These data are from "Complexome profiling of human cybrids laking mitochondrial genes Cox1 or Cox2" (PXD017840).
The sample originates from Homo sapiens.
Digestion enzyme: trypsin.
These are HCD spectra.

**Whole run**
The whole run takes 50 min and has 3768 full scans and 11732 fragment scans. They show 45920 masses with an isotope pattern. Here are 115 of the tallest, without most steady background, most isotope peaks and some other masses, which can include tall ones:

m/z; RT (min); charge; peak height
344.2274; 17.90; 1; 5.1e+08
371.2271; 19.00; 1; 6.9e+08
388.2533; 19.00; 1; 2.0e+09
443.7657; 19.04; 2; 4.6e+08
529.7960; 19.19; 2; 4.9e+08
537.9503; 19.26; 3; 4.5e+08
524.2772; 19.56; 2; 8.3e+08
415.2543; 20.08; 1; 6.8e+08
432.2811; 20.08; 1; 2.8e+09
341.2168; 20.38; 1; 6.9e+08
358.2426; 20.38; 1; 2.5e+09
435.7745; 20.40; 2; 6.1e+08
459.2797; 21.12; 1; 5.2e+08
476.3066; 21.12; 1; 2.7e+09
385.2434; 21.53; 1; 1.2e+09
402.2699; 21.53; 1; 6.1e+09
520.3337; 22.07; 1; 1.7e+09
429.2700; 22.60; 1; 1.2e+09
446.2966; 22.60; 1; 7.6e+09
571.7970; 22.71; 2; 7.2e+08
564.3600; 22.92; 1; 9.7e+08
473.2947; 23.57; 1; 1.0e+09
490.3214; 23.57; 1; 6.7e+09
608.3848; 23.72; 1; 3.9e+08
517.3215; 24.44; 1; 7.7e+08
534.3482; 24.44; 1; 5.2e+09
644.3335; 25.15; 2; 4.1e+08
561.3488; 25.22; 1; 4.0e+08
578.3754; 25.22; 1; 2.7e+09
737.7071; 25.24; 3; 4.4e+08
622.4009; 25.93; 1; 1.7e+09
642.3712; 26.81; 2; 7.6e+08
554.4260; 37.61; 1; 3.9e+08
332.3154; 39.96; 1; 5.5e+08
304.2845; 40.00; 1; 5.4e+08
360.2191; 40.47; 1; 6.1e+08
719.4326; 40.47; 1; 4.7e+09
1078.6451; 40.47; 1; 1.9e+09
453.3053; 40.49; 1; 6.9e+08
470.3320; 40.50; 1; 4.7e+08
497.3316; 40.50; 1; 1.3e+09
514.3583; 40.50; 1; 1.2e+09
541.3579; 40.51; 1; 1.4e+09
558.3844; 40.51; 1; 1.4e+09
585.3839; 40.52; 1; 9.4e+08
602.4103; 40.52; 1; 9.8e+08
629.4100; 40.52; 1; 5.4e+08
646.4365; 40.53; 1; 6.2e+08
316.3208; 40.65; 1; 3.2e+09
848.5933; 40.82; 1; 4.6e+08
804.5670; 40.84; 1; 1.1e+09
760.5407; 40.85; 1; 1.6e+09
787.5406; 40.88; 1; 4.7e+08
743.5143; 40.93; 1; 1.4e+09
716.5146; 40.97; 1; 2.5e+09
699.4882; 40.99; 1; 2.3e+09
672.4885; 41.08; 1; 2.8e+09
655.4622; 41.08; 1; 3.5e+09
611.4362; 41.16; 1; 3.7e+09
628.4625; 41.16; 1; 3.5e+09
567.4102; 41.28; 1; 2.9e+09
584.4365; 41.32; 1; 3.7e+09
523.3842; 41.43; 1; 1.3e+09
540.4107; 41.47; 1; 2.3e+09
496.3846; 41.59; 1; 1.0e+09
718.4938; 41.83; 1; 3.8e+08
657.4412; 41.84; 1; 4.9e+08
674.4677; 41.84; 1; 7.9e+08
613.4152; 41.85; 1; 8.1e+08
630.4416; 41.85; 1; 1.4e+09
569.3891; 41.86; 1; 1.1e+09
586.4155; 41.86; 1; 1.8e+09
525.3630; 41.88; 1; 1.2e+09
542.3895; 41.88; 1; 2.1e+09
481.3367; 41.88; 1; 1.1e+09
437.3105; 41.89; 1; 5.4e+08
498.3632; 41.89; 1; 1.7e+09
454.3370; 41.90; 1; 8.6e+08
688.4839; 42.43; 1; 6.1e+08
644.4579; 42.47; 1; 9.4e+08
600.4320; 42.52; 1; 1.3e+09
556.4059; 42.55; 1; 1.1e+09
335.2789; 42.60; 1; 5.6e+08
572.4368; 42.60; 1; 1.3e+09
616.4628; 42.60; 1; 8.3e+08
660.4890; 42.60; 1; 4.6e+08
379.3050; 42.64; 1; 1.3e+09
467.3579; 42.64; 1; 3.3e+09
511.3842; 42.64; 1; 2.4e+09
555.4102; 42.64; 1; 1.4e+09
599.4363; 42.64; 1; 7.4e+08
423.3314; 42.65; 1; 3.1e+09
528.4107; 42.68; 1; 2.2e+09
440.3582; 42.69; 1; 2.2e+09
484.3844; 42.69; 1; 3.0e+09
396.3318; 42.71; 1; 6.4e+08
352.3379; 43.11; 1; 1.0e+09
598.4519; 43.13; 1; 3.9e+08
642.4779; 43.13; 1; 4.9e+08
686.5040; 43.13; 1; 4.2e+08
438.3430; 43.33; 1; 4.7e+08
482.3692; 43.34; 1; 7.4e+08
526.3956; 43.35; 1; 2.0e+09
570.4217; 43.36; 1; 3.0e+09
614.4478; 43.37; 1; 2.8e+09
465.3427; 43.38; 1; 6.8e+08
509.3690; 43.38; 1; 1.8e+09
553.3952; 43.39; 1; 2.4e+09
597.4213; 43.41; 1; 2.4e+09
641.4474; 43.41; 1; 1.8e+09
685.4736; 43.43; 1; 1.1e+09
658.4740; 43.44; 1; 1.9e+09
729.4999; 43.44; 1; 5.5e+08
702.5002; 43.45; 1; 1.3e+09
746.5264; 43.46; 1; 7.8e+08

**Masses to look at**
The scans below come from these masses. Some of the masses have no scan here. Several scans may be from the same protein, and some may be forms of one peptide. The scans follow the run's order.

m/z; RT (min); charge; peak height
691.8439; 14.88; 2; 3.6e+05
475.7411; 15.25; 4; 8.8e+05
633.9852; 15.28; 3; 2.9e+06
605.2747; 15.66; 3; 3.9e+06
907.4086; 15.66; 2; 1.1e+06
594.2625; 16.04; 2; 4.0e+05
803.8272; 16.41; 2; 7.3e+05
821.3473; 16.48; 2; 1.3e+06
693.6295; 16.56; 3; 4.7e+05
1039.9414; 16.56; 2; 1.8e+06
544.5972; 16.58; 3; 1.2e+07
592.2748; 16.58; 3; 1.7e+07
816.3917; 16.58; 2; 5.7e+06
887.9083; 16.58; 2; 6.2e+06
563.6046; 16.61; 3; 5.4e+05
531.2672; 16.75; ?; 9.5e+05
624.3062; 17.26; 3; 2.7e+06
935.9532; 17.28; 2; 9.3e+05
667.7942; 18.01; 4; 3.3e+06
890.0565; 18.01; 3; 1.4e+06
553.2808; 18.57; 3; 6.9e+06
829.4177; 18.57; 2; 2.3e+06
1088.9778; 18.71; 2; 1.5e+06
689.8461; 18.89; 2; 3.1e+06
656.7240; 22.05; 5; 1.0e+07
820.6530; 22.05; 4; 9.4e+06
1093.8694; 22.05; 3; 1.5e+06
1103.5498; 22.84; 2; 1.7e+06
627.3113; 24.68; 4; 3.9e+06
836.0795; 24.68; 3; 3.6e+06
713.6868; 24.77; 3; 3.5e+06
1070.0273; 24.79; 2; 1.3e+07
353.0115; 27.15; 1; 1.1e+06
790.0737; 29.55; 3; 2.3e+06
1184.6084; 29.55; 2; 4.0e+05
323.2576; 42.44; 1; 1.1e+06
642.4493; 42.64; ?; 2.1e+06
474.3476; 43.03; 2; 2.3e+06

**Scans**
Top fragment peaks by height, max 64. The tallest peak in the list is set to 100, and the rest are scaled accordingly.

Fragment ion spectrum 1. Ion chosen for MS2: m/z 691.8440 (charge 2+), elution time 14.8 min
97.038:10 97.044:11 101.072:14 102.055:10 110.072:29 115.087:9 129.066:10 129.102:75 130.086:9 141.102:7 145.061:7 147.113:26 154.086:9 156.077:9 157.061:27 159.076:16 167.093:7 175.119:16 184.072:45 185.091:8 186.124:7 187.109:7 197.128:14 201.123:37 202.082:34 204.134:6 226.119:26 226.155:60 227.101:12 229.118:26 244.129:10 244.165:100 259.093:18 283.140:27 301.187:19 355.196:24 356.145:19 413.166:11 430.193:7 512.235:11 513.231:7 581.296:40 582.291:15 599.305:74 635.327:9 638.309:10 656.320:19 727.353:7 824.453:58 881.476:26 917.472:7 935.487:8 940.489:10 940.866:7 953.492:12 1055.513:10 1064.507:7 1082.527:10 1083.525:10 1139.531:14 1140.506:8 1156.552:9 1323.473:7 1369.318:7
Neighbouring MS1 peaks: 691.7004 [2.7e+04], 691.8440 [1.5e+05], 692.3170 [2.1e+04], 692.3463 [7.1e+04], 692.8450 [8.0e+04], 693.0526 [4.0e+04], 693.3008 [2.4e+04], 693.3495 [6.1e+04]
Putative IDs:
1) (+57.02)-GSVEEPKPEEPK (0.55)
2) GSVE(+57.02)EPKPEEPK (0.05)
3) another sequence or form (0.40)
The fragments leave the site open.
Source protein: A-kinase anchor protein 12 (AKAP12, Q02952), if the peptide is right
Ions assigned for the leading candidate: 147.113 is y1, 244.165 is y2, 599.305 is y5, 824.453 is y7, 953.492 is y8, 1082.527 is y9, 202.082 is b2, 430.193 is b4, 1139.531 is b10, 129.102 is y1-18, 130.086 is y1-17, 226.155 is y2-18, 355.196 is y3-18, 581.296 is y5-18, 935.487 is y8-18, 184.072 is b2-18, 283.140 is b3-18, 187.109 is int(SV), 201.123 is int(VE-28), 227.101 is int(EP), 229.118 is int(VE), 259.093 is int(EE), 356.145 is int(EEP), 102.055 is imm(E), 1083.525 is y9 iso1

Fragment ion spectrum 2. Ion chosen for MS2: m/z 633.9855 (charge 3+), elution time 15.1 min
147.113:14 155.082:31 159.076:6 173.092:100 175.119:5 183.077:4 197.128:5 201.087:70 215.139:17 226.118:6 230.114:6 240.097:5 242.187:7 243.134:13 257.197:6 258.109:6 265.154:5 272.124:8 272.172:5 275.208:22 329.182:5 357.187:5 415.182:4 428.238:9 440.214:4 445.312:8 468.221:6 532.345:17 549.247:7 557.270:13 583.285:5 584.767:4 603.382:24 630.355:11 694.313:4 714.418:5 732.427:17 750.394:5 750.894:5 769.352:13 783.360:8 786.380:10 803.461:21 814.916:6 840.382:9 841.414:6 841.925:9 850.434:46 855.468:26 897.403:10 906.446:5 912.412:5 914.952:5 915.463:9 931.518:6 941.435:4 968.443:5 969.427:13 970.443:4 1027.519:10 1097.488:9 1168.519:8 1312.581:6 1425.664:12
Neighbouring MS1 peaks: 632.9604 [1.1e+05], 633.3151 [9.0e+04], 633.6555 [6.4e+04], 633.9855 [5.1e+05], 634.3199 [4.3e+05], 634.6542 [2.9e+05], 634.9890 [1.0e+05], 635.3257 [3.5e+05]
Putative IDs:
1) AEAERPE(+57.02)EQAEASGLKK (0.40)
2) AEAERPEE(+57.02)QAEASGLKK (0.35)
3) another sequence or form (0.25)
The fragments leave the site open.
Source protein: A-kinase anchor protein 12 (AKAP12, Q02952), if the peptide is right
Ions assigned for the leading candidate: 147.113 is y1, 275.208 is y2, 445.312 is y4, 532.345 is y5, 603.382 is y6, 732.427 is y7, 803.461 is y8, 931.518 is y9, 750.394 is y13^2+, 814.916 is y14^2+, 850.434 is y15^2+, 914.952 is y16^2+, 201.087 is b2, 272.124 is b3, 557.270 is b5, 840.382 is b7, 969.427 is b8, 1097.488 is b9, 549.247 is b9^2+, 1168.519 is b10, 584.767 is b10^2+, 257.197 is y2-18, 714.418 is y7-18, 841.925 is y15-17^2+, 906.446 is y16-17^2+, 183.077 is b2-18, 173.092 is a2, 941.435 is a8, 159.076 is int(AS), 230.114 is int(EQ-28), 240.097 is int(EQ-18), 242.187 is int(LK), 258.109 is int(EQ), 329.182 is int(ASGL), 357.187 is int(AER), 750.894 is y13^2+ iso1

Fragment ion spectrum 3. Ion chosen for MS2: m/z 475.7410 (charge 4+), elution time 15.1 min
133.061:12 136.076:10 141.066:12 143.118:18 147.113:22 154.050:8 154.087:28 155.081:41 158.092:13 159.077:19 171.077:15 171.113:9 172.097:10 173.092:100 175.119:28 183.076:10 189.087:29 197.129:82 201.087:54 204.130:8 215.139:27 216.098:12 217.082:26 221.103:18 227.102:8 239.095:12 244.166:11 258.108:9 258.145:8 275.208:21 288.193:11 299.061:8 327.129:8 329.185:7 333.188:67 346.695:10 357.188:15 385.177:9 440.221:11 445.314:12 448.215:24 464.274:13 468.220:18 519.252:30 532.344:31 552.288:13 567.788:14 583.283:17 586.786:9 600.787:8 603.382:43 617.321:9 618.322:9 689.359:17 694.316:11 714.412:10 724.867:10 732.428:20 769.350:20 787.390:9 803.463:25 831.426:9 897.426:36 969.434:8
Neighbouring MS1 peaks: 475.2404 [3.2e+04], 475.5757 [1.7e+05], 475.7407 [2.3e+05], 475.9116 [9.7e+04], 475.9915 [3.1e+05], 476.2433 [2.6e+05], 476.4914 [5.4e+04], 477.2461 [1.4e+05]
Putative IDs:
1) AEAE(+57.02)RPEEQAEASGLKK (0.25)
2) (+57.02)-AEAERPEEQAEASGLKK (0.15)
3) AEAERPE(+57.02)EQAEASGLKK (0.15)
4) AEAERPEE(+57.02)QAEASGLKK (0.10)
5) another sequence or form (0.35)
The fragments leave the site open.
Source protein: A-kinase anchor protein 12 (AKAP12, Q02952), if the peptide is right
Ions assigned for the leading candidate: 147.113 is y1, 275.208 is y2, 445.314 is y4, 532.344 is y5, 603.382 is y6, 732.428 is y7, 803.463 is y8, 201.087 is b2, 969.434 is b8, 714.412 is y7-18, 183.076 is b2-18, 694.316 is b6-17, 173.092 is a2, 216.098 is int(ASG), 258.145 is int(SGL), 329.185 is int(ASGL)

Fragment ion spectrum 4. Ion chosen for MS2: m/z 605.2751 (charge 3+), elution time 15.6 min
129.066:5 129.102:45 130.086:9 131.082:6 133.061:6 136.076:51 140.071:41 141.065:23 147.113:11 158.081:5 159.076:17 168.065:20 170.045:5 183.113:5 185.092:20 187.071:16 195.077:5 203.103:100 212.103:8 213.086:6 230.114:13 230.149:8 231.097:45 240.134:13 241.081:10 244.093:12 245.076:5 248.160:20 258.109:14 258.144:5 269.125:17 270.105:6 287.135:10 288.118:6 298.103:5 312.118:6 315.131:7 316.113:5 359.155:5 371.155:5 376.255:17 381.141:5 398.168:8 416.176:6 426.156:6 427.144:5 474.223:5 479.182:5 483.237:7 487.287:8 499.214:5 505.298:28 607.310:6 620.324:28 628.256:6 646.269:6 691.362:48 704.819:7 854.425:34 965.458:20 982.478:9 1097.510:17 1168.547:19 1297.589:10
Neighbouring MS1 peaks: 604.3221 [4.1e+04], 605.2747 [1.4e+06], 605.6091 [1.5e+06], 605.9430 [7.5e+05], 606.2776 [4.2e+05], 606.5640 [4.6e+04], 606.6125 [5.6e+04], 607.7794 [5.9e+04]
Putative IDs:
1) TEGTQEADQYADEKTK (0.99)
Source protein: A-kinase anchor protein 12 (AKAP12, Q02952)
Ions assigned: 147.113 is y1, 248.160 is y2, 376.255 is y3, 505.298 is y4, 620.324 is y5, 691.362 is y6, 854.425 is y7, 982.478 is y8, 1097.510 is y9, 1168.547 is y10, 1297.589 is y11, 231.097 is b2, 288.118 is b3, 646.269 is b6, 129.102 is y1-18, 130.086 is y1-17, 230.149 is y2-18, 487.287 is y4-18, 965.458 is y8-17, 483.237 is y8-17^2+, 704.819 is y12-17^2+, 213.086 is b2-18, 371.155 is b4-18, 499.214 is b5-18, 628.256 is b6-18, 203.103 is a2, 131.082 is int(GT-28), 141.065 is int(GT-18), 159.076 is int(GT), 187.071 is int(EG), 212.103 is int(TQ-18), 230.114 is int(TQ), 240.134 is int(EK-18), 244.093 is int(DQ), 245.076 is int(DE), 258.109 is int(QE), 258.144 is int(EK), 269.125 is int(GTQ-18), 287.135 is int(GTQ), 298.103 is int(EAD-18), 315.131 is int(ADQ), 316.113 is int(EAD), 359.155 is int(TQE), 416.176 is int(EGTQ), 136.076 is imm(Y)

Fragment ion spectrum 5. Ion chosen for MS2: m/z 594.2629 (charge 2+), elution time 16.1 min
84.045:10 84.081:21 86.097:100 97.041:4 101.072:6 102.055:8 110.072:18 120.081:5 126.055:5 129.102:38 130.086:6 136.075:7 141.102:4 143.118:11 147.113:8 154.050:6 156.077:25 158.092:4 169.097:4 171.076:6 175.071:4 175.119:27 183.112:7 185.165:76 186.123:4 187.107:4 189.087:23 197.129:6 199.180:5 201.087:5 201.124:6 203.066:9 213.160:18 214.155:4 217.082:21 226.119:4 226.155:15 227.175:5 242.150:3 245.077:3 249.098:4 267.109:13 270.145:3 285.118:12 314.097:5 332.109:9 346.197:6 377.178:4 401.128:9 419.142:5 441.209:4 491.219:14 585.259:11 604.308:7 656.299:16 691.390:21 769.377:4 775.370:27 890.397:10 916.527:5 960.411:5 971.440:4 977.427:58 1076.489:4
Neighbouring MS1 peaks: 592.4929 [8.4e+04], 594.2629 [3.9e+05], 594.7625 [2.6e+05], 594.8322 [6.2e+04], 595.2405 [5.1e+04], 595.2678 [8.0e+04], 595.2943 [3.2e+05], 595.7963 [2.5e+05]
Putative IDs:
1) SEDSIAGSGVEH (0.99)
Source protein: A-kinase anchor protein 12 (AKAP12, Q02952)
Ions assigned: 156.077 is y1, 285.118 is y2, 441.209 is y4, 585.259 is y6, 656.299 is y7, 769.377 is y8, 971.440 is y10, 217.082 is b2, 332.109 is b3, 419.142 is b4, 267.109 is y2-18, 314.097 is b3-18, 401.128 is b4-18, 189.087 is a2, 242.150 is int(IAG), 84.045 is imm(E-18), 86.097 is imm(L/I), 102.055 is imm(E), 110.072 is imm(H)

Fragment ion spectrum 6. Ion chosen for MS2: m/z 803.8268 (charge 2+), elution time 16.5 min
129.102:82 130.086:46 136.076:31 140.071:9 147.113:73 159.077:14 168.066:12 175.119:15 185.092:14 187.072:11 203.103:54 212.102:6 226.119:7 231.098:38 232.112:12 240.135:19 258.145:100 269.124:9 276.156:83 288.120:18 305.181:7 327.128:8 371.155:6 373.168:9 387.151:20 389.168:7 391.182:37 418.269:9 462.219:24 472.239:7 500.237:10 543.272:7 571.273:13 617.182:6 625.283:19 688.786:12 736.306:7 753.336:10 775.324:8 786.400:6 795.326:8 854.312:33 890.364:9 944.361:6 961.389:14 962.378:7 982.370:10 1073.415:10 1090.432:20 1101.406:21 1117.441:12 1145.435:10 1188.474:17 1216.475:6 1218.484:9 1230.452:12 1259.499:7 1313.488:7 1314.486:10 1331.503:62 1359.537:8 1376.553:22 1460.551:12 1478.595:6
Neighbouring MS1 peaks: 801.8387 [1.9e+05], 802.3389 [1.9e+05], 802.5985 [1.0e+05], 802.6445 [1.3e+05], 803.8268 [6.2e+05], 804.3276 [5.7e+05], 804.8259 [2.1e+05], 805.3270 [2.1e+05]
Compared with scan 4, this peptide measures about 207.16 Da lighter. The peaks in common include scan 4's b2, b3 and y1. Shifted by that mass: that scan's y10 to 961.389 (y8 here), y11 to 1090.432 (y9 here).
Putative IDs:
1) TEGTQEADQYADEK plus a sodium ion in place of a proton (+21.982 Da), site not determined (0.90)
Source protein: A-kinase anchor protein 12 (AKAP12, Q02952)
Ions assigned: 147.113 is y1, 276.156 is y2, 391.182 is y3, 462.219 is y4, 625.283 is y5, 753.336 is y6, 961.389 is y8, 1090.432 is y9, 1218.484 is y10, 1376.553 is y12, 688.786 is y12^2+, 231.098 is b2, 288.120 is b3, 389.168 is b4, 854.312 is b8, 982.370 is b9, 1145.435 is b10, 1216.475 is b11, 1331.503 is b12, 1460.551 is b13, 129.102 is y1-18, 130.086 is y1-17, 258.145 is y2-18, 373.168 is y3-18, 944.361 is y8-17, 1073.415 is y9-17, 1359.537 is y12-17, 371.155 is b4-18, 1313.488 is b12-18, 1314.486 is b12-17, 203.103 is a2, 1117.441 is a10, 1188.474 is a11, 159.077 is int(GT), 187.072 is int(EG), 136.076 is imm(Y)

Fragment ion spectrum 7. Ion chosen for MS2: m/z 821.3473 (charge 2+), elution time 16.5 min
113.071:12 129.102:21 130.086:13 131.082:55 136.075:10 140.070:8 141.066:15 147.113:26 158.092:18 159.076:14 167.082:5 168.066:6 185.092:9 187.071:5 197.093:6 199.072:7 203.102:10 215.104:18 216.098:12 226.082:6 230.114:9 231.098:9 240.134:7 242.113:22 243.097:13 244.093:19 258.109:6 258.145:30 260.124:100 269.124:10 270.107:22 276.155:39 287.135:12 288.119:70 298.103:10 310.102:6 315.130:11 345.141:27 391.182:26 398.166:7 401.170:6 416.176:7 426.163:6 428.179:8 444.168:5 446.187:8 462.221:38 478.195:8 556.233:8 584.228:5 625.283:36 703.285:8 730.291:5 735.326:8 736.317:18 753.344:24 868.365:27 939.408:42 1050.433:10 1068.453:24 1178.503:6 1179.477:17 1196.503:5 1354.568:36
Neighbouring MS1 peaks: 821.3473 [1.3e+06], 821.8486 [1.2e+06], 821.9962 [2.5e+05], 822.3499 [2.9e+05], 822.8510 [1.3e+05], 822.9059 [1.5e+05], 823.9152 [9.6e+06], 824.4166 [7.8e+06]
Compared with scan 6, this peptide measures about 35.04 Da heavier. Recurring here: that scan's y1, y2, y3, y4, y5 and y6.
Putative IDs:
1) (+57.02)-TEGTQEADQYADEK (0.80)
2) another sequence or form (0.20)
Source protein: A-kinase anchor protein 12 (AKAP12, Q02952), if the peptide is right
Ions assigned: 147.113 is y1, 276.155 is y2, 391.182 is y3, 462.221 is y4, 625.283 is y5, 753.344 is y6, 868.365 is y7, 939.408 is y8, 1068.453 is y9, 1196.503 is y10, 1354.568 is y12, 159.076 is b1, 288.119 is b2, 345.141 is b3, 446.187 is b4, 703.285 is b6, 129.102 is y1-18, 130.086 is y1-17, 258.145 is y2-18, 735.326 is y6-18, 736.317 is y6-17, 1050.433 is y9-18, 1178.503 is y10-18, 1179.477 is y10-17, 270.107 is b2-18, 428.179 is b4-18, 556.233 is b5-18, 131.082 is a1, 260.124 is a2, 187.071 is int(EG), 216.098 is int(DQ-28), 230.114 is int(TQ), 244.093 is int(DQ), 258.109 is int(QE), 269.124 is int(GTQ-18), 287.135 is int(GTQ), 315.130 is int(ADQ), 416.176 is int(EGTQ), 478.195 is int(ADQY), 136.075 is imm(Y)

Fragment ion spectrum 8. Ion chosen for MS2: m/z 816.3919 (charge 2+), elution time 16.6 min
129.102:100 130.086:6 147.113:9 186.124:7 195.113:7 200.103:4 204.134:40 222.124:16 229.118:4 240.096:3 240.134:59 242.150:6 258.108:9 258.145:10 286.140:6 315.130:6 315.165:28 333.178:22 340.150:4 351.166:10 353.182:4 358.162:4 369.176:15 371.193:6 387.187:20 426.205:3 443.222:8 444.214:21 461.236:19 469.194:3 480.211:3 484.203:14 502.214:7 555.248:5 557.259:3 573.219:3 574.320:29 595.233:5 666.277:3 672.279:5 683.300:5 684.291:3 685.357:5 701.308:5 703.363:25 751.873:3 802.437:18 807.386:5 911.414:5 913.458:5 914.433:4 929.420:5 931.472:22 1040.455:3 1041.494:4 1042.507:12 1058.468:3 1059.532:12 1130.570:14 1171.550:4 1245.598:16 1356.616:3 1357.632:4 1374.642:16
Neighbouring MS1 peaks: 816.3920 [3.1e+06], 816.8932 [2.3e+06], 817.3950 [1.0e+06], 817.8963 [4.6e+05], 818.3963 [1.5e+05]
Putative IDs:
1) EKEDAQEVELQEGK (0.99)
Source protein: A-kinase anchor protein 12 (AKAP12, Q02952)
Ions assigned: 147.113 is y1, 204.134 is y2, 333.178 is y3, 461.236 is y4, 574.320 is y5, 703.363 is y6, 802.437 is y7, 931.472 is y8, 1059.532 is y9, 1130.570 is y10, 1245.598 is y11, 1374.642 is y12, 751.873 is y13^2+, 258.145 is b2, 387.187 is b3, 502.214 is b4, 701.308 is b6, 929.420 is b8, 1058.468 is b9, 1171.550 is b10, 129.102 is y1-18, 130.086 is y1-17, 186.124 is y2-18, 315.165 is y3-18, 443.222 is y4-18, 444.214 is y4-17, 685.357 is y6-18, 913.458 is y8-18, 1042.507 is y9-17, 1356.616 is y12-18, 240.134 is b2-18, 369.176 is b3-18, 484.203 is b4-18, 555.248 is b5-18, 683.300 is b6-18, 684.291 is b6-17, 911.414 is b8-18, 1040.455 is b9-18, 807.386 is precursor-18^2+, 200.103 is int(AQ), 229.118 is int(EV), 240.096 is int(QE-18), 242.150 is int(LQ), 258.108 is int(QE), 315.130 is int(DAQ), 340.150 is int(EVE-18), 353.182 is int(ELQ-18), 358.162 is int(EVE), 371.193 is int(ELQ)

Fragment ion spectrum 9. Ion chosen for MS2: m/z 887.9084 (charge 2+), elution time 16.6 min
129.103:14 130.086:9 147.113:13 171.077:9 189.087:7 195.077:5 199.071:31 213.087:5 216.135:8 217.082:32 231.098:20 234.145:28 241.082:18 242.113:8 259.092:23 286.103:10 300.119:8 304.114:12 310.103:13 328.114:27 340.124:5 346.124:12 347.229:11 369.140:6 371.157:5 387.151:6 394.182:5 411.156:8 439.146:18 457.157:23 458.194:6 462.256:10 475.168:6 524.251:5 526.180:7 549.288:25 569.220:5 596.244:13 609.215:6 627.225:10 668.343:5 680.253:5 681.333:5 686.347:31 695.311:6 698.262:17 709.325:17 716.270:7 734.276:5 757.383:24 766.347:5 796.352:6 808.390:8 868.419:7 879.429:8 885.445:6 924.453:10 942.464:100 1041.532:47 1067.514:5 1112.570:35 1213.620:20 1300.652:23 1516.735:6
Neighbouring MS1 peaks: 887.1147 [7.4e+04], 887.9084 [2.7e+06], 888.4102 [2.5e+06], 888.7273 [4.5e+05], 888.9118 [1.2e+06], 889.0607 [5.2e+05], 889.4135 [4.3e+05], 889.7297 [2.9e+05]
Putative IDs:
1) EESESTAVGQAHSDISK (0.99)
Source protein: A-kinase anchor protein 12 (AKAP12, Q02952)
Ions assigned: 147.113 is y1, 234.145 is y2, 347.229 is y3, 462.256 is y4, 549.288 is y5, 686.347 is y6, 757.383 is y7, 885.445 is y8, 942.464 is y9, 1041.532 is y10, 1112.570 is y11, 1213.620 is y12, 1300.652 is y13, 1516.735 is y15, 259.092 is b2, 346.124 is b3, 475.168 is b4, 129.103 is y1-18, 130.086 is y1-17, 216.135 is y2-18, 668.343 is y6-18, 868.419 is y8-17, 924.453 is y9-18, 241.082 is b2-18, 328.114 is b3-18, 457.157 is b4-18, 716.270 is b7-18, 231.098 is a2, 171.077 is int(ST-18), 189.087 is int(ST), 199.071 is int(ES-18), 217.082 is int(ES), 286.103 is int(SES-18), 304.114 is int(SES), 340.124 is int(HSD), 394.182 is int(GQAH)

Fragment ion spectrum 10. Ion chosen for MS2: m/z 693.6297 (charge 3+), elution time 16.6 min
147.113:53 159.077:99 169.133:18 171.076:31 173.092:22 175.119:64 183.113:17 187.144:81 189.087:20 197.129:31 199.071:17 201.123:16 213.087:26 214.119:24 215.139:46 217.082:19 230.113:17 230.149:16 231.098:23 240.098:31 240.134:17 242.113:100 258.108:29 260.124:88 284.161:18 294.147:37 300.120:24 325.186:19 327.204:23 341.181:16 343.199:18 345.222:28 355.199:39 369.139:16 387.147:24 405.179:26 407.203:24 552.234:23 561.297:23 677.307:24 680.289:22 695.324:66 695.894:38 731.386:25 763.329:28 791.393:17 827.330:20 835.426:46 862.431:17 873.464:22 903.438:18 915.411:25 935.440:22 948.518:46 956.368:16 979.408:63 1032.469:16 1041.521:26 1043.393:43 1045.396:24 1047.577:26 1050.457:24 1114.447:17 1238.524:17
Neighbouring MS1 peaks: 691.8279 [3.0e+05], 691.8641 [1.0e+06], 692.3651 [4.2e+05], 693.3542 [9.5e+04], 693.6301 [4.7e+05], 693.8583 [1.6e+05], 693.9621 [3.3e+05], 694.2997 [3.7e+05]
Putative IDs:
1) SATLSSTESTASEM(+15.99)QEEM(+15.99)K (0.99)
Source protein: A-kinase anchor protein 12 (AKAP12, Q02952)
Ions assigned: 147.113 is y1, 294.147 is y2, 552.234 is y4, 680.289 is y5, 827.330 is y6, 956.368 is y7, 1043.393 is y8, 1114.447 is y9, 159.077 is b2, 260.124 is b3, 230.149 is y2-64, 405.179 is y3-18, 763.329 is y6-64, 979.408 is y8-64, 1238.524 is y11-64, 242.113 is b3-18, 355.199 is b4-18

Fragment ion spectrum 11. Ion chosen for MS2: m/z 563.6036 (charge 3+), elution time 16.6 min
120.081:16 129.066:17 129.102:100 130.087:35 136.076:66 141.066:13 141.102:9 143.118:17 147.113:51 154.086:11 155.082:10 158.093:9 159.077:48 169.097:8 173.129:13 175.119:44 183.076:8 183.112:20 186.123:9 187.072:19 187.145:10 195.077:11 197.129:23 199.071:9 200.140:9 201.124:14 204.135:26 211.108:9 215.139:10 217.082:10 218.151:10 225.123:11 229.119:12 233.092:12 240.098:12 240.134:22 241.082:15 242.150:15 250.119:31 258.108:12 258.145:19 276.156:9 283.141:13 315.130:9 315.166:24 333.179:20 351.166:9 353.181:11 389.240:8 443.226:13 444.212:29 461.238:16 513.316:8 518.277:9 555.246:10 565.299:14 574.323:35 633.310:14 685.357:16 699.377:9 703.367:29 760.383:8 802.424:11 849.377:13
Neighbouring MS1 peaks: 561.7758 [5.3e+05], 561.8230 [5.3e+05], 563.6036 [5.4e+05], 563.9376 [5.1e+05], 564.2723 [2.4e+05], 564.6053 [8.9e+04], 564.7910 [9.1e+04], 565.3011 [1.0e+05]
Compared with scan 8, the neutral mass is about 57.02 Da heavier. Shared peaks include that scan's b2, y1, y2, y3, y4, y5, y6 and y7.
Putative IDs:
1) EKEDAQE(+57.02)VELQEGK (0.65)
2) another sequence or form (0.35)
Source protein: A-kinase anchor protein 12 (AKAP12, Q02952), if the peptide is right
Ions assigned: 147.113 is y1, 204.135 is y2, 333.179 is y3, 461.238 is y4, 574.323 is y5, 703.367 is y6, 802.424 is y7, 258.145 is b2, 129.102 is y1-18, 130.087 is y1-17, 186.123 is y2-18, 315.166 is y3-18, 443.226 is y4-18, 444.212 is y4-17, 685.357 is y6-18, 240.134 is b2-18, 555.246 is b5-18, 315.130 is int(DAQ)

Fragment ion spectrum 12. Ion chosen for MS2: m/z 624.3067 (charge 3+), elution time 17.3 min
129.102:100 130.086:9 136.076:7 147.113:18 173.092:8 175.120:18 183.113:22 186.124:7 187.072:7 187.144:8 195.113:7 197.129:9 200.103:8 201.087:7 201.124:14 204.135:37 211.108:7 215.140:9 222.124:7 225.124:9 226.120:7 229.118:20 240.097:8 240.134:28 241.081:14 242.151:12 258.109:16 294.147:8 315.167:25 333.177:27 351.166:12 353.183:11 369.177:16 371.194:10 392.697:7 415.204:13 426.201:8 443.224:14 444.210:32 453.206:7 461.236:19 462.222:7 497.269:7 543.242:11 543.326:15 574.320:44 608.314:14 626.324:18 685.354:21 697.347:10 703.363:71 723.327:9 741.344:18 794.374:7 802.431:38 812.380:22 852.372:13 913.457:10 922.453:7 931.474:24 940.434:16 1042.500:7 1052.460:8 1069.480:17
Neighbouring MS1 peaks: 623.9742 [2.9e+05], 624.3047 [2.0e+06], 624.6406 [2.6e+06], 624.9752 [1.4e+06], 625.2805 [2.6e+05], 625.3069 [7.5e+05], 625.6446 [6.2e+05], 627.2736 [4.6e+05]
Compared with scan 8, this peptide measures about 239.13 Da heavier. Shared peaks include scan 8's y1, y2, y3, y4, y5, y6, y7 and y8. Moved by the same mass: scan 8's b2 to 497.269 (b4 here), b4 to 741.344 (b6 here), b6 to 940.434 (b8 here).
Putative IDs:
1) (-17.03)-QKEKEDAQEVELQEGK (0.99)
Source protein: A-kinase anchor protein 12 (AKAP12, Q02952)
Ions assigned: 147.113 is y1, 204.135 is y2, 333.177 is y3, 461.236 is y4, 574.320 is y5, 703.363 is y6, 802.431 is y7, 931.474 is y8, 240.134 is b2, 369.177 is b3, 497.269 is b4, 741.344 is b6, 812.380 is b7, 940.434 is b8, 1069.480 is b9, 129.102 is y1-18, 130.086 is y1-17, 186.124 is y2-18, 315.167 is y3-18, 443.224 is y4-18, 444.210 is y4-17, 685.354 is y6-18, 913.457 is y8-18, 1042.500 is y9-17, 222.124 is b2-18, 351.166 is b3-18, 723.327 is b6-18, 794.374 is b7-18, 1052.460 is b9-17, 187.072 is int(DA), 200.103 is int(AQ), 201.124 is int(EV-28), 211.108 is int(EV-18), 229.118 is int(EV), 240.097 is int(QE-18), 242.151 is int(LQ), 258.109 is int(QE), 353.183 is int(ELQ-18), 371.194 is int(ELQ)

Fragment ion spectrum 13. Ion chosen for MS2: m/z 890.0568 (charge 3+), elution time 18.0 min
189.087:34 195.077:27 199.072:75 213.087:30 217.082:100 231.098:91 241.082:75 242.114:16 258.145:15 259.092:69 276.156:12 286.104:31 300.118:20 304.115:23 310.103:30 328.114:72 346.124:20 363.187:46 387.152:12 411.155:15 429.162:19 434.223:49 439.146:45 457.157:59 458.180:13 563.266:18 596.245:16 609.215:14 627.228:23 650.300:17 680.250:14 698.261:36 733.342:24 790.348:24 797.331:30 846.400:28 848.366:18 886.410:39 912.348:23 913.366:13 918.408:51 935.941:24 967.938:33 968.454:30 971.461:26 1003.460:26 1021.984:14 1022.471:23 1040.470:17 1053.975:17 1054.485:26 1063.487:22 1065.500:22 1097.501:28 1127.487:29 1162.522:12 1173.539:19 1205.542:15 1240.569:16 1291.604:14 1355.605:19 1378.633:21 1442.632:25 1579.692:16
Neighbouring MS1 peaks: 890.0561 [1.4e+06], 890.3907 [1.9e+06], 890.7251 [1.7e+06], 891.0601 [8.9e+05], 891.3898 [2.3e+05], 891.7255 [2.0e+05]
Compared with scan 9, this peptide measures about 893.35 Da heavier. Shared peaks include scan 9's b2 and b3. Moved by the same mass: that scan's y2 to 1127.487 (y10 here), y3 to 1240.569 (y11 here), y4 to 1355.605 (y12 here), y5 to 1442.632 (y13 here), y6 to 1579.692 (y14 here).
Putative IDs:
1) EESESTAVGQAHSDISKDM(+15.99)SEASEK (0.99)
Source protein: A-kinase anchor protein 12 (AKAP12, Q02952)
Ions assigned: 276.156 is y2, 363.187 is y3, 434.223 is y4, 563.266 is y5, 650.300 is y6, 797.331 is y7, 1127.487 is y10, 1240.569 is y11, 1355.605 is y12, 1442.632 is y13, 1579.692 is y14, 790.348 is y14^2+, 918.408 is y17^2+, 967.938 is y18^2+, 1003.460 is y19^2+, 1053.975 is y20^2+, 1097.501 is y21^2+, 1205.542 is y23^2+, 259.092 is b2, 346.124 is b3, 258.145 is y2-18, 848.366 is y8-64, 1063.487 is y10-64, 1291.604 is y12-64, 1378.633 is y13-64, 886.410 is y17-64^2+, 935.941 is y18-64^2+, 971.461 is y19-64^2+, 1021.984 is y20-64^2+, 1065.500 is y21-64^2+, 1173.539 is y23-64^2+, 241.082 is b2-18, 328.114 is b3-18, 457.157 is b4-18, 231.098 is a2, 189.087 is int(ST), 199.072 is int(ES-18), 217.082 is int(ES), 286.104 is int(SES-18), 304.115 is int(SES), 1054.485 is y20^2+ iso1

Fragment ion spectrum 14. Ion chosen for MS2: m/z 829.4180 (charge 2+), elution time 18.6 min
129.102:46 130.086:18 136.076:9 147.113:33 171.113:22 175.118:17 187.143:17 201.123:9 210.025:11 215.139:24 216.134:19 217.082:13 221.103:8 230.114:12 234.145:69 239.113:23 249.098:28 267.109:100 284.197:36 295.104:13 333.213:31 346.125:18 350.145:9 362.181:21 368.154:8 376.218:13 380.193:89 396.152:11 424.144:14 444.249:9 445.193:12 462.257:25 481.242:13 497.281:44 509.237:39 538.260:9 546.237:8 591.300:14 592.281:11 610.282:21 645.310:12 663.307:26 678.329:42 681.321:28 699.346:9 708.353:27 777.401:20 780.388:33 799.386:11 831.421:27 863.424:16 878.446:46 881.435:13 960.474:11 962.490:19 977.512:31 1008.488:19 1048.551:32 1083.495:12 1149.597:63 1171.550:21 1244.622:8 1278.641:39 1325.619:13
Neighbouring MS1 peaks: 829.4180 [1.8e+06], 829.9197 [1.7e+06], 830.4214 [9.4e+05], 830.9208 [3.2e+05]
Putative IDs:
1) LEHETAVTVSEEVSK (0.99)
Source protein: A-kinase anchor protein 12 (AKAP12, Q02952)
Ions assigned: 147.113 is y1, 234.145 is y2, 333.213 is y3, 462.257 is y4, 591.300 is y5, 678.329 is y6, 777.401 is y7, 878.446 is y8, 977.512 is y9, 1048.551 is y10, 1149.597 is y11, 1278.641 is y12, 708.353 is y13^2+, 380.193 is b3, 509.237 is b4, 610.282 is b5, 681.321 is b6, 780.388 is b7, 881.435 is b8, 1325.619 is b12, 663.307 is b12^2+, 129.102 is y1-18, 130.086 is y1-17, 216.134 is y2-18, 444.249 is y4-18, 699.346 is y13-18^2+, 362.181 is b3-18, 863.424 is b8-18, 962.490 is b9-18, 215.139 is a2, 481.242 is a4, 171.113 is int(AV), 201.123 is int(VT), 217.082 is int(SE), 239.113 is int(EH-28), 249.098 is int(EH-18), 267.109 is int(EH), 346.125 is int(SEE), 350.145 is int(HET-18), 368.154 is int(HET), 396.152 is int(EHE), 445.193 is int(VSEE)

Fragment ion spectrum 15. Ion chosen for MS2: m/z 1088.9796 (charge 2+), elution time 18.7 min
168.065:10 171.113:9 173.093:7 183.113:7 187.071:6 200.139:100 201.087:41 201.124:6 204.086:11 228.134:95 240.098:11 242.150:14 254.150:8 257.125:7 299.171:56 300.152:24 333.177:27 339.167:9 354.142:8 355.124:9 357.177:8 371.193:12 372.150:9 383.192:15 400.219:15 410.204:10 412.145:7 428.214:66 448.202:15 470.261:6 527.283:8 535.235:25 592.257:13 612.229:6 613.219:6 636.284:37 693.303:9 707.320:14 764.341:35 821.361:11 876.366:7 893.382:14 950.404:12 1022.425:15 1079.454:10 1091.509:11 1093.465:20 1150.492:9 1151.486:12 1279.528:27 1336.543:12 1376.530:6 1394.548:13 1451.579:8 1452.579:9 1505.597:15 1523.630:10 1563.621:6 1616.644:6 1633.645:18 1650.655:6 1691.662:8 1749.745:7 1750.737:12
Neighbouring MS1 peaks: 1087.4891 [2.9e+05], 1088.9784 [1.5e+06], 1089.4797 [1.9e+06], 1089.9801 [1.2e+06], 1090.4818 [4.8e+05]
Putative IDs:
1) (+57.02)-GLAEVQQDGEAEEGATSDGEK (0.70)
2) another sequence or form (0.30)
Source protein: A-kinase anchor protein 12 (AKAP12, Q02952), if the peptide is right
Ions assigned: 333.177 is y3, 448.202 is y4, 535.235 is y5, 636.284 is y6, 707.320 is y7, 764.341 is y8, 893.382 is y9, 1022.425 is y10, 1093.465 is y11, 1279.528 is y13, 1394.548 is y14, 1749.745 is y17, 228.134 is b2, 299.171 is b3, 428.214 is b4, 527.283 is b5, 1505.597 is y15-17, 1633.645 is y16-17, 410.204 is b4-18, 200.139 is a2, 400.219 is a4, 173.093 is int(AT), 187.071 is int(GE), 201.087 is int(AE), 257.125 is int(QQ), 300.152 is int(AEV), 339.167 is int(EVQ-18), 357.177 is int(EVQ), 372.150 is int(QQD), 1750.737 is y17 iso1

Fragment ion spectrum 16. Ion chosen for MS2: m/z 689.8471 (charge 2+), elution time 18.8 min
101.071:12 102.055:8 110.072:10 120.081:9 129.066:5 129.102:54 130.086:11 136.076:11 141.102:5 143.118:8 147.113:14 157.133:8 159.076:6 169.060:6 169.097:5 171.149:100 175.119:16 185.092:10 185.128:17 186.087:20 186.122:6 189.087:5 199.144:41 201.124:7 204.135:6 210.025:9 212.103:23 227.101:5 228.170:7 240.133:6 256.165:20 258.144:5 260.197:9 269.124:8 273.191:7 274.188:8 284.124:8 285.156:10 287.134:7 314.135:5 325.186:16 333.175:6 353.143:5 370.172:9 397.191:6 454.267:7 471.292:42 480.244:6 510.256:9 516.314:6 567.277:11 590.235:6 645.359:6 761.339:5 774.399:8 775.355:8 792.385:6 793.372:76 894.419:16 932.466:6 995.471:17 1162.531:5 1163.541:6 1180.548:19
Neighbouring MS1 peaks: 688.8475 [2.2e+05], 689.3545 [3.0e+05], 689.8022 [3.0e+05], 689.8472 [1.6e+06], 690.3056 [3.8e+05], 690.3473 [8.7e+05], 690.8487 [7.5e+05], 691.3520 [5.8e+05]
Putative IDs:
1) VVGQTTPESFE(+57.02)K (0.65)
2) VVGQTTPE(+57.02)SFEK (0.05)
3) another sequence or form (0.30)
The fragments leave the site open.
Source protein: A-kinase anchor protein 12 (AKAP12, Q02952), if the peptide is right
Ions assigned for the leading candidate: 147.113 is y1, 333.175 is y2, 480.244 is y3, 567.277 is y4, 793.372 is y6, 397.191 is y6^2+, 894.419 is y7, 995.471 is y8, 1180.548 is y10, 199.144 is b2, 256.165 is b3, 129.102 is y1-18, 130.086 is y1-17, 775.355 is y6-18, 1162.531 is y10-18, 171.149 is a2, 228.170 is a3, 186.087 is int(GQ), 227.101 is int(PE), 269.124 is int(GQT-18), 285.156 is int(VGQ), 287.134 is int(GQT), 314.135 is int(PES), 101.071 is imm(Q), 102.055 is imm(E), 120.081 is imm(F), 1163.541 is y10-18 iso1

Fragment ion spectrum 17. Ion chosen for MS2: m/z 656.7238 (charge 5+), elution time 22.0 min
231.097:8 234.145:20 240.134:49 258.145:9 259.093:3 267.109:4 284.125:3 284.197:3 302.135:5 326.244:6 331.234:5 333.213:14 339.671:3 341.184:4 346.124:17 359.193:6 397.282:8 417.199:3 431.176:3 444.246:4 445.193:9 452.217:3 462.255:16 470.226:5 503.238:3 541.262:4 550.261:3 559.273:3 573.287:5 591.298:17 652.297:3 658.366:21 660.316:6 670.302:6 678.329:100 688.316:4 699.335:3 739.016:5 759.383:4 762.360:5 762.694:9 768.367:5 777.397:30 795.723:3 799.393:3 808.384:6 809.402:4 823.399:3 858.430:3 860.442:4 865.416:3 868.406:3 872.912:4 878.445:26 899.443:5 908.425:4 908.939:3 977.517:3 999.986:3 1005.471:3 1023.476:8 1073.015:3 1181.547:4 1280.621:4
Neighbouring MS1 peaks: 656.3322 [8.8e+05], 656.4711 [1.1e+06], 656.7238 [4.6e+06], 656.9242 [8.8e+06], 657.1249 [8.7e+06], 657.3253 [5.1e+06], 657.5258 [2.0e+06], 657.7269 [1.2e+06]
Relative to scan 14, this peptide measures about 1621.76 Da heavier. The peaks in common include scan 14's y2, y3, y4, y5, y6, y7, y8 and y9.
Putative IDs:
1) EKTEAEPTHVNEEKLEHETAVTVSEEVSK (0.90)
Source protein: A-kinase anchor protein 12 (AKAP12, Q02952)
Ions assigned: 234.145 is y2, 333.213 is y3, 462.255 is y4, 591.298 is y5, 678.329 is y6, 339.671 is y6^2+, 777.397 is y7, 878.445 is y8, 977.517 is y9, 258.145 is b2, 359.193 is b3, 559.273 is b5, 688.316 is b6, 1023.476 is b9, 768.367 is b20^3+, 444.246 is y4-18, 573.287 is y5-18, 660.316 is y6-18, 759.383 is y7-18, 860.442 is y8-18, 240.134 is b2-18, 341.184 is b3-18, 470.226 is b4-18, 541.262 is b5-18, 670.302 is b6-18, 868.406 is b8-18, 1005.471 is b9-18, 503.238 is b9-18^2+, 231.097 is int(TE), 259.093 is int(EE), 267.109 is int(EH), 284.125 is int(TEA-18), 302.135 is int(TEA), 346.124 is int(SEE), 417.199 is int(TVSE), 431.176 is int(TEAE), 445.193 is int(VSEE)

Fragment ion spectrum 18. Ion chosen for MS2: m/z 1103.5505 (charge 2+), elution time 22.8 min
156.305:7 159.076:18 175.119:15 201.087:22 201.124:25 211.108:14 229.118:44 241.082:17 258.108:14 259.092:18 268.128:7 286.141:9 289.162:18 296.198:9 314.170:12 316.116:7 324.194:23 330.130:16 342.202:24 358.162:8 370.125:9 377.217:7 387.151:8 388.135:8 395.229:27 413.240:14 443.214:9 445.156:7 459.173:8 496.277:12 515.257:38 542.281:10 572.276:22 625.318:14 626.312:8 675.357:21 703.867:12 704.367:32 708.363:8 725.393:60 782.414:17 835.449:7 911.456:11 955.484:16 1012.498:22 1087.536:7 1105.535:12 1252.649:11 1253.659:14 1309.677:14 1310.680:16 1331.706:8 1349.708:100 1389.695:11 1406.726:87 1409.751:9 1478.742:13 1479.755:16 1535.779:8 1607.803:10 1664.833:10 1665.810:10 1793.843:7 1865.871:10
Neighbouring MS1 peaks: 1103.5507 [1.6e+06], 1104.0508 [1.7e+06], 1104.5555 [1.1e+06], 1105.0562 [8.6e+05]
Putative IDs:
1) EVIAEEEPPTVTE(+57.02)PLPENR (0.65)
2) another sequence or form (0.35)
Source protein: A-kinase anchor protein 12 (AKAP12, Q02952), if the peptide is right
Ions assigned: 175.119 is y1, 289.162 is y2, 515.257 is y4, 725.393 is y6, 911.456 is y7, 1012.498 is y8, 1309.677 is y11, 1406.726 is y12, 703.867 is y12^2+, 1535.779 is y13, 1793.843 is y15, 229.118 is b2, 342.202 is b3, 413.240 is b4, 542.281 is b5, 708.363 is y6-17, 1389.695 is y12-17, 211.108 is b2-18, 324.194 is b3-18, 395.229 is b4-18, 201.124 is a2, 201.087 is int(AE), 241.082 is int(EE-18), 259.092 is int(EE), 314.170 is int(IAE), 330.130 is int(AEE), 370.125 is int(EEE-18), 388.135 is int(EEE), 443.214 is int(IAEE), 459.173 is int(AEEE), 496.277 is int(PPTVT), 1310.680 is y11 iso1

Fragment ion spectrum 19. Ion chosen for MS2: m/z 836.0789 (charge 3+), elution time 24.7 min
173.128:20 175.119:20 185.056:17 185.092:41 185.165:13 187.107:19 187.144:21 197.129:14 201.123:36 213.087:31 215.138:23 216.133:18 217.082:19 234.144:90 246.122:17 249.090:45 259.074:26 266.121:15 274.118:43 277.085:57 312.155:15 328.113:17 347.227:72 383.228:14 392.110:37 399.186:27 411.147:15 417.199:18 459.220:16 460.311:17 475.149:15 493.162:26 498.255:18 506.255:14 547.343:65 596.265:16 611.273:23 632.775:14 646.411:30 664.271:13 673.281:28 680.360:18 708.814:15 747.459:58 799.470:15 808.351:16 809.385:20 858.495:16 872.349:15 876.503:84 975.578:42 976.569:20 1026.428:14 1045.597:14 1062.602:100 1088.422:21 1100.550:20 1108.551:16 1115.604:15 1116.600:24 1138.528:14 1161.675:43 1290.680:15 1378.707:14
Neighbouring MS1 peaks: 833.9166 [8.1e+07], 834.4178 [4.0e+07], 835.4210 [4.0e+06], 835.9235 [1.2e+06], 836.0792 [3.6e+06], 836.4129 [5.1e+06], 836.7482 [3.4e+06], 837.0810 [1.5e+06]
Putative IDs:
1) M(+15.99)EDTLEHTDKEVSVETVSILSK (0.99)
Source protein: A-kinase anchor protein 12 (AKAP12, Q02952)
Ions assigned: 234.144 is y2, 347.227 is y3, 460.311 is y4, 547.343 is y5, 646.411 is y6, 747.459 is y7, 876.503 is y8, 975.578 is y9, 1062.602 is y10, 1161.675 is y11, 277.085 is b2, 392.110 is b3, 493.162 is b4, 872.349 is b7, 1088.422 is b9, 673.281 is b11^2+, 216.133 is y2-18, 858.495 is y8-18, 213.087 is b2-64, 259.074 is b2-18, 328.113 is b3-64, 475.149 is b4-18, 808.351 is b7-64, 664.271 is b11-18^2+, 249.090 is a2, 173.128 is int(TV-28), 187.107 is int(VS), 187.144 is int(TL-28), 197.129 is int(TL-18), 201.123 is int(TV), 215.138 is int(TL), 217.082 is int(DT), 417.199 is int(SVET)

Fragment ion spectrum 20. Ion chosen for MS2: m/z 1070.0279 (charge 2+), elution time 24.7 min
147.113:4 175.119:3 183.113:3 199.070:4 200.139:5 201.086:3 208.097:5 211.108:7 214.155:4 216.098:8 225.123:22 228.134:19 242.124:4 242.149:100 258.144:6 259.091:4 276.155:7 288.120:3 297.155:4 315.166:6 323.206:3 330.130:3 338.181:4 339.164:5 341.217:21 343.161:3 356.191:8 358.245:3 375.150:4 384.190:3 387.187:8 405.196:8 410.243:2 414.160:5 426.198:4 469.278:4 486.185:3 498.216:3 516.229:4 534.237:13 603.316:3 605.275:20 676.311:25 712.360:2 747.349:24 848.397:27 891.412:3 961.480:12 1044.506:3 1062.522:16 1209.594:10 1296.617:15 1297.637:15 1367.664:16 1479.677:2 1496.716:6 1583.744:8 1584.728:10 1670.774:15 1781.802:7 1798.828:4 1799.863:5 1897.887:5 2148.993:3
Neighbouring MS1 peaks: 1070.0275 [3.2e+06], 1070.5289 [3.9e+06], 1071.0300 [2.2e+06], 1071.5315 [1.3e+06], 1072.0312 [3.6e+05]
Putative IDs:
1) IQVQSSEASFTLTAAAEEEK (0.99)
Source protein: A-kinase anchor protein 12 (AKAP12, Q02952)
Ions assigned: 147.113 is y1, 276.155 is y2, 405.196 is y3, 534.237 is y4, 605.275 is y5, 676.311 is y6, 747.349 is y7, 848.397 is y8, 961.480 is y9, 1062.522 is y10, 1209.594 is y11, 1296.617 is y12, 1367.664 is y13, 1496.716 is y14, 1583.744 is y15, 1670.774 is y16, 1798.828 is y17, 1897.887 is y18, 242.149 is b2, 341.217 is b3, 469.278 is b4, 258.144 is y2-18, 387.187 is y3-18, 516.229 is y4-18, 1479.677 is y14-17, 1781.802 is y17-17, 891.412 is y17-17^2+, 225.123 is b2-17, 323.206 is b3-18, 214.155 is a2, 200.139 is int(QV-28), 201.086 is int(EA), 216.098 is int(QS), 228.134 is int(QV), 259.091 is int(EE), 288.120 is int(SEA), 297.155 is int(VQS-18), 315.166 is int(VQS), 330.130 is int(AEE), 343.161 is int(AAAE), 356.191 is int(QVQ), 375.150 is int(SSEA)

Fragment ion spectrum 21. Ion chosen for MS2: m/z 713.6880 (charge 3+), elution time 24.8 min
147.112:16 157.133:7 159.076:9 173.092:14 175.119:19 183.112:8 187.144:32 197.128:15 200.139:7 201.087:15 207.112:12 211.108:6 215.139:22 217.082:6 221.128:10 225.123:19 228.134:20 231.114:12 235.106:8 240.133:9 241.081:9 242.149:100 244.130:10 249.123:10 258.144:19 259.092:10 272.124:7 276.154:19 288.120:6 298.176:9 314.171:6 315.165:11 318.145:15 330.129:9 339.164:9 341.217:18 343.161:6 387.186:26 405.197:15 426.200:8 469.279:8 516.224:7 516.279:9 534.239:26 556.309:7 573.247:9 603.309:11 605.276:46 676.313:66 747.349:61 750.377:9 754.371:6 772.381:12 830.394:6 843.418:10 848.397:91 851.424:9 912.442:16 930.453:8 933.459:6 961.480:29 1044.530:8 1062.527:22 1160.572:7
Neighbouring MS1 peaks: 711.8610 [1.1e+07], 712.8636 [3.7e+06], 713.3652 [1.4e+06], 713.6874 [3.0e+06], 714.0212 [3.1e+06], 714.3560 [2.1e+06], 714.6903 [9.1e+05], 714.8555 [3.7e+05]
Same neutral mass as scan 20, in a different charge state and at about the same time. Shared peaks include that scan's y3, y4, y5, y6, y7, y8, y9 and y10.
Putative IDs:
1) IQVQSSEASFTLTAAAEEEK (0.99)
Source protein: A-kinase anchor protein 12 (AKAP12, Q02952)
Ions assigned: 147.112 is y1, 276.154 is y2, 405.197 is y3, 534.239 is y4, 605.276 is y5, 676.313 is y6, 747.349 is y7, 848.397 is y8, 961.480 is y9, 1062.527 is y10, 242.149 is b2, 341.217 is b3, 469.279 is b4, 556.309 is b5, 772.381 is b7, 843.418 is b8, 930.453 is b9, 258.144 is y2-18, 387.186 is y3-18, 516.224 is y4-18, 830.394 is y8-18, 225.123 is b2-17, 754.371 is b7-18, 912.442 is b9-18, 159.076 is int(AS), 173.092 is int(TA), 187.144 is int(TL-28), 197.128 is int(TL-18), 200.139 is int(QV-28), 201.087 is int(EA), 207.112 is int(SF-28), 215.139 is int(TL), 217.082 is int(SE), 221.128 is int(FT-28), 228.134 is int(QV), 231.114 is int(FT-18), 235.106 is int(SF), 241.081 is int(EE-18), 244.130 is int(TAA), 249.123 is int(FT), 259.092 is int(EE), 272.124 is int(AAE), 288.120 is int(SEA), 315.165 is int(VQS), 330.129 is int(AEE), 343.161 is int(AAAE)

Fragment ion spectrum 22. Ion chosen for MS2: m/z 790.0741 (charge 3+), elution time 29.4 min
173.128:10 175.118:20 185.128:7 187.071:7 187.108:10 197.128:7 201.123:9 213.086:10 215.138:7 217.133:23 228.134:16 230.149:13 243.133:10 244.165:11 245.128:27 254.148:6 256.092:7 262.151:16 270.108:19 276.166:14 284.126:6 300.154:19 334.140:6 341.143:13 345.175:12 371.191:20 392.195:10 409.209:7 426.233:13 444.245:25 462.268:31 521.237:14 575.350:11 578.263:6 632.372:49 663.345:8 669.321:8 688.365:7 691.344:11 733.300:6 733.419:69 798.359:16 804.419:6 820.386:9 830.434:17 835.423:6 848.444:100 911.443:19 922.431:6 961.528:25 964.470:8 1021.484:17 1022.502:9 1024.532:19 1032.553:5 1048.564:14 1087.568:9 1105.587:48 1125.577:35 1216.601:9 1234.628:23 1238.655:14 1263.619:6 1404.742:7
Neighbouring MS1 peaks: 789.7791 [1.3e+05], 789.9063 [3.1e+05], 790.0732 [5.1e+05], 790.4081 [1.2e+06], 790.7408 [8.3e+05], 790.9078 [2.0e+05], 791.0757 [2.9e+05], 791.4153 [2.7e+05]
Putative IDs:
1) TKDVPFFEGLEGSIDTGITVSR (0.99)
Source protein: A-kinase anchor protein 12 (AKAP12, Q02952)
Ions assigned: 175.118 is y1, 262.151 is y2, 462.268 is y4, 575.350 is y5, 632.372 is y6, 733.419 is y7, 848.444 is y8, 961.528 is y9, 1048.564 is y10, 1105.587 is y11, 1234.628 is y12, 1404.742 is y14, 230.149 is b2, 345.175 is b3, 444.245 is b4, 688.365 is b6, 835.423 is b7, 964.470 is b8, 1021.484 is b9, 1263.619 is b11, 245.128 is y2-17, 830.434 is y8-18, 1087.568 is y11-18, 1216.601 is y12-18, 1125.577 is y21-17^2+, 426.233 is b4-18, 409.209 is b7-18^2+, 173.128 is int(SI-28), 187.071 is int(EG), 187.108 is int(VS), 197.128 is int(VP), 201.123 is int(SI), 215.138 is int(IT), 243.133 is int(LE), 300.154 is int(EGL), 334.140 is int(FEG), 392.195 is int(PFF), 521.237 is int(PFFE), 578.263 is int(PFFEG), 691.344 is int(PFFEGL)

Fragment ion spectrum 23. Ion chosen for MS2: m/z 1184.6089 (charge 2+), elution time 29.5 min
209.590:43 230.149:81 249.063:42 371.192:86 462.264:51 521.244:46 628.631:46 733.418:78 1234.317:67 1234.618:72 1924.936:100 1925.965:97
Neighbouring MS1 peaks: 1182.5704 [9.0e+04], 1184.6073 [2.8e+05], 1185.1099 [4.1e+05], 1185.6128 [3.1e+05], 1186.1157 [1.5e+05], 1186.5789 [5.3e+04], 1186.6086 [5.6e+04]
The same neutral mass as scan 22, at another charge and at about the same time. The peaks in common include scan 22's b2, y4, y7 and y12.
Putative IDs:
1) TKDVPFFEGLEGSIDTGITVSR (0.60)
2) another sequence or form (0.40)
Source protein: A-kinase anchor protein 12 (AKAP12, Q02952), if the peptide is right
Ions assigned: 462.264 is y4, 733.418 is y7, 1234.618 is y12, 1924.936 is y18, 230.149 is b2

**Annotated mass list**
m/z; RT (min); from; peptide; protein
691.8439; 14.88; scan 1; (+57.02)-GSVEEPKPEEPK (uncertain); AKAP12, if the peptide is right
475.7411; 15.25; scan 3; AEAE(+57.02)RPEEQAEASGLKK (only a guess); AKAP12, if the peptide is right
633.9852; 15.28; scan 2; AEAERPE(+57.02)EQAEASGLKK (only a guess); AKAP12, if the peptide is right
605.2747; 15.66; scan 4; TEGTQEADQYADEKTK; AKAP12
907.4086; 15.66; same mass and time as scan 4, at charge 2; TEGTQEADQYADEKTK; AKAP12
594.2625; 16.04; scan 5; SEDSIAGSGVEH; AKAP12
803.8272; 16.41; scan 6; TEGTQEADQYADEK plus a sodium ion in place of a proton (+21.982 Da), site not determined; AKAP12
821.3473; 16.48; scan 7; (+57.02)-TEGTQEADQYADEK (uncertain); AKAP12, if the peptide is right
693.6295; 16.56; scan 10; SATLSSTESTASEM(+15.99)QEEM(+15.99)K; AKAP12
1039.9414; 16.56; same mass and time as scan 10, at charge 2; SATLSSTESTASEM(+15.99)QEEM(+15.99)K; AKAP12
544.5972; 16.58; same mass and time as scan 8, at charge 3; EKEDAQEVELQEGK; AKAP12
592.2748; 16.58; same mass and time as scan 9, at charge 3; EESESTAVGQAHSDISK; AKAP12
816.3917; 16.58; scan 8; EKEDAQEVELQEGK; AKAP12
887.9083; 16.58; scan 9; EESESTAVGQAHSDISK; AKAP12
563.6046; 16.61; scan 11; EKEDAQE(+57.02)VELQEGK (uncertain); AKAP12, if the peptide is right
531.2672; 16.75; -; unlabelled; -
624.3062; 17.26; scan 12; (-17.03)-QKEKEDAQEVELQEGK; AKAP12
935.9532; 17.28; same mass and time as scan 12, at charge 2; (-17.03)-QKEKEDAQEVELQEGK; AKAP12
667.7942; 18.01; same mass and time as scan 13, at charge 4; EESESTAVGQAHSDISKDM(+15.99)SEASEK; AKAP12
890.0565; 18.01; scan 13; EESESTAVGQAHSDISKDM(+15.99)SEASEK; AKAP12
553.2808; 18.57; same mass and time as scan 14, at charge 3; LEHETAVTVSEEVSK; AKAP12
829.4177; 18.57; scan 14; LEHETAVTVSEEVSK; AKAP12
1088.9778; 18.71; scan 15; (+57.02)-GLAEVQQDGEAEEGATSDGEK (uncertain); AKAP12, if the peptide is right
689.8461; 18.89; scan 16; VVGQTTPESFE(+57.02)K (uncertain); AKAP12, if the peptide is right
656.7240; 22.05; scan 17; EKTEAEPTHVNEEKLEHETAVTVSEEVSK; AKAP12
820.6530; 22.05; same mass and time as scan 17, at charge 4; EKTEAEPTHVNEEKLEHETAVTVSEEVSK; AKAP12
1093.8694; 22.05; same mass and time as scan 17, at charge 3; EKTEAEPTHVNEEKLEHETAVTVSEEVSK; AKAP12
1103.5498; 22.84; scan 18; EVIAEEEPPTVTE(+57.02)PLPENR (uncertain); AKAP12, if the peptide is right
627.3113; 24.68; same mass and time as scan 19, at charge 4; M(+15.99)EDTLEHTDKEVSVETVSILSK; AKAP12
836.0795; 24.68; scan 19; M(+15.99)EDTLEHTDKEVSVETVSILSK; AKAP12
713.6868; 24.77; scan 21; IQVQSSEASFTLTAAAEEEK; AKAP12
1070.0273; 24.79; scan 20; IQVQSSEASFTLTAAAEEEK; AKAP12
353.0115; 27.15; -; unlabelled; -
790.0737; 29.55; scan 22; TKDVPFFEGLEGSIDTGITVSR; AKAP12
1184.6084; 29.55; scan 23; TKDVPFFEGLEGSIDTGITVSR (uncertain); AKAP12, if the peptide is right
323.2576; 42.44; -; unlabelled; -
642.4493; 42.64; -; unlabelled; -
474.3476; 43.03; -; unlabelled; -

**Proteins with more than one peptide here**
- Scans 4, 5, 6, 8, 9, 10, 12, 13, 14, 17, 19, 20, 21 and 22: 13 peptides of A-kinase anchor protein 12 (AKAP12, Q02952). These scans cover residues 640-658, 780-791, 1239-1296, 1344-1372, 1410-1429, 1616-1640 and 1735-1750 of its 1782 residues. Scans 1, 2, 3, 7, 11, 15, 16, 18 and 23 may belong here too.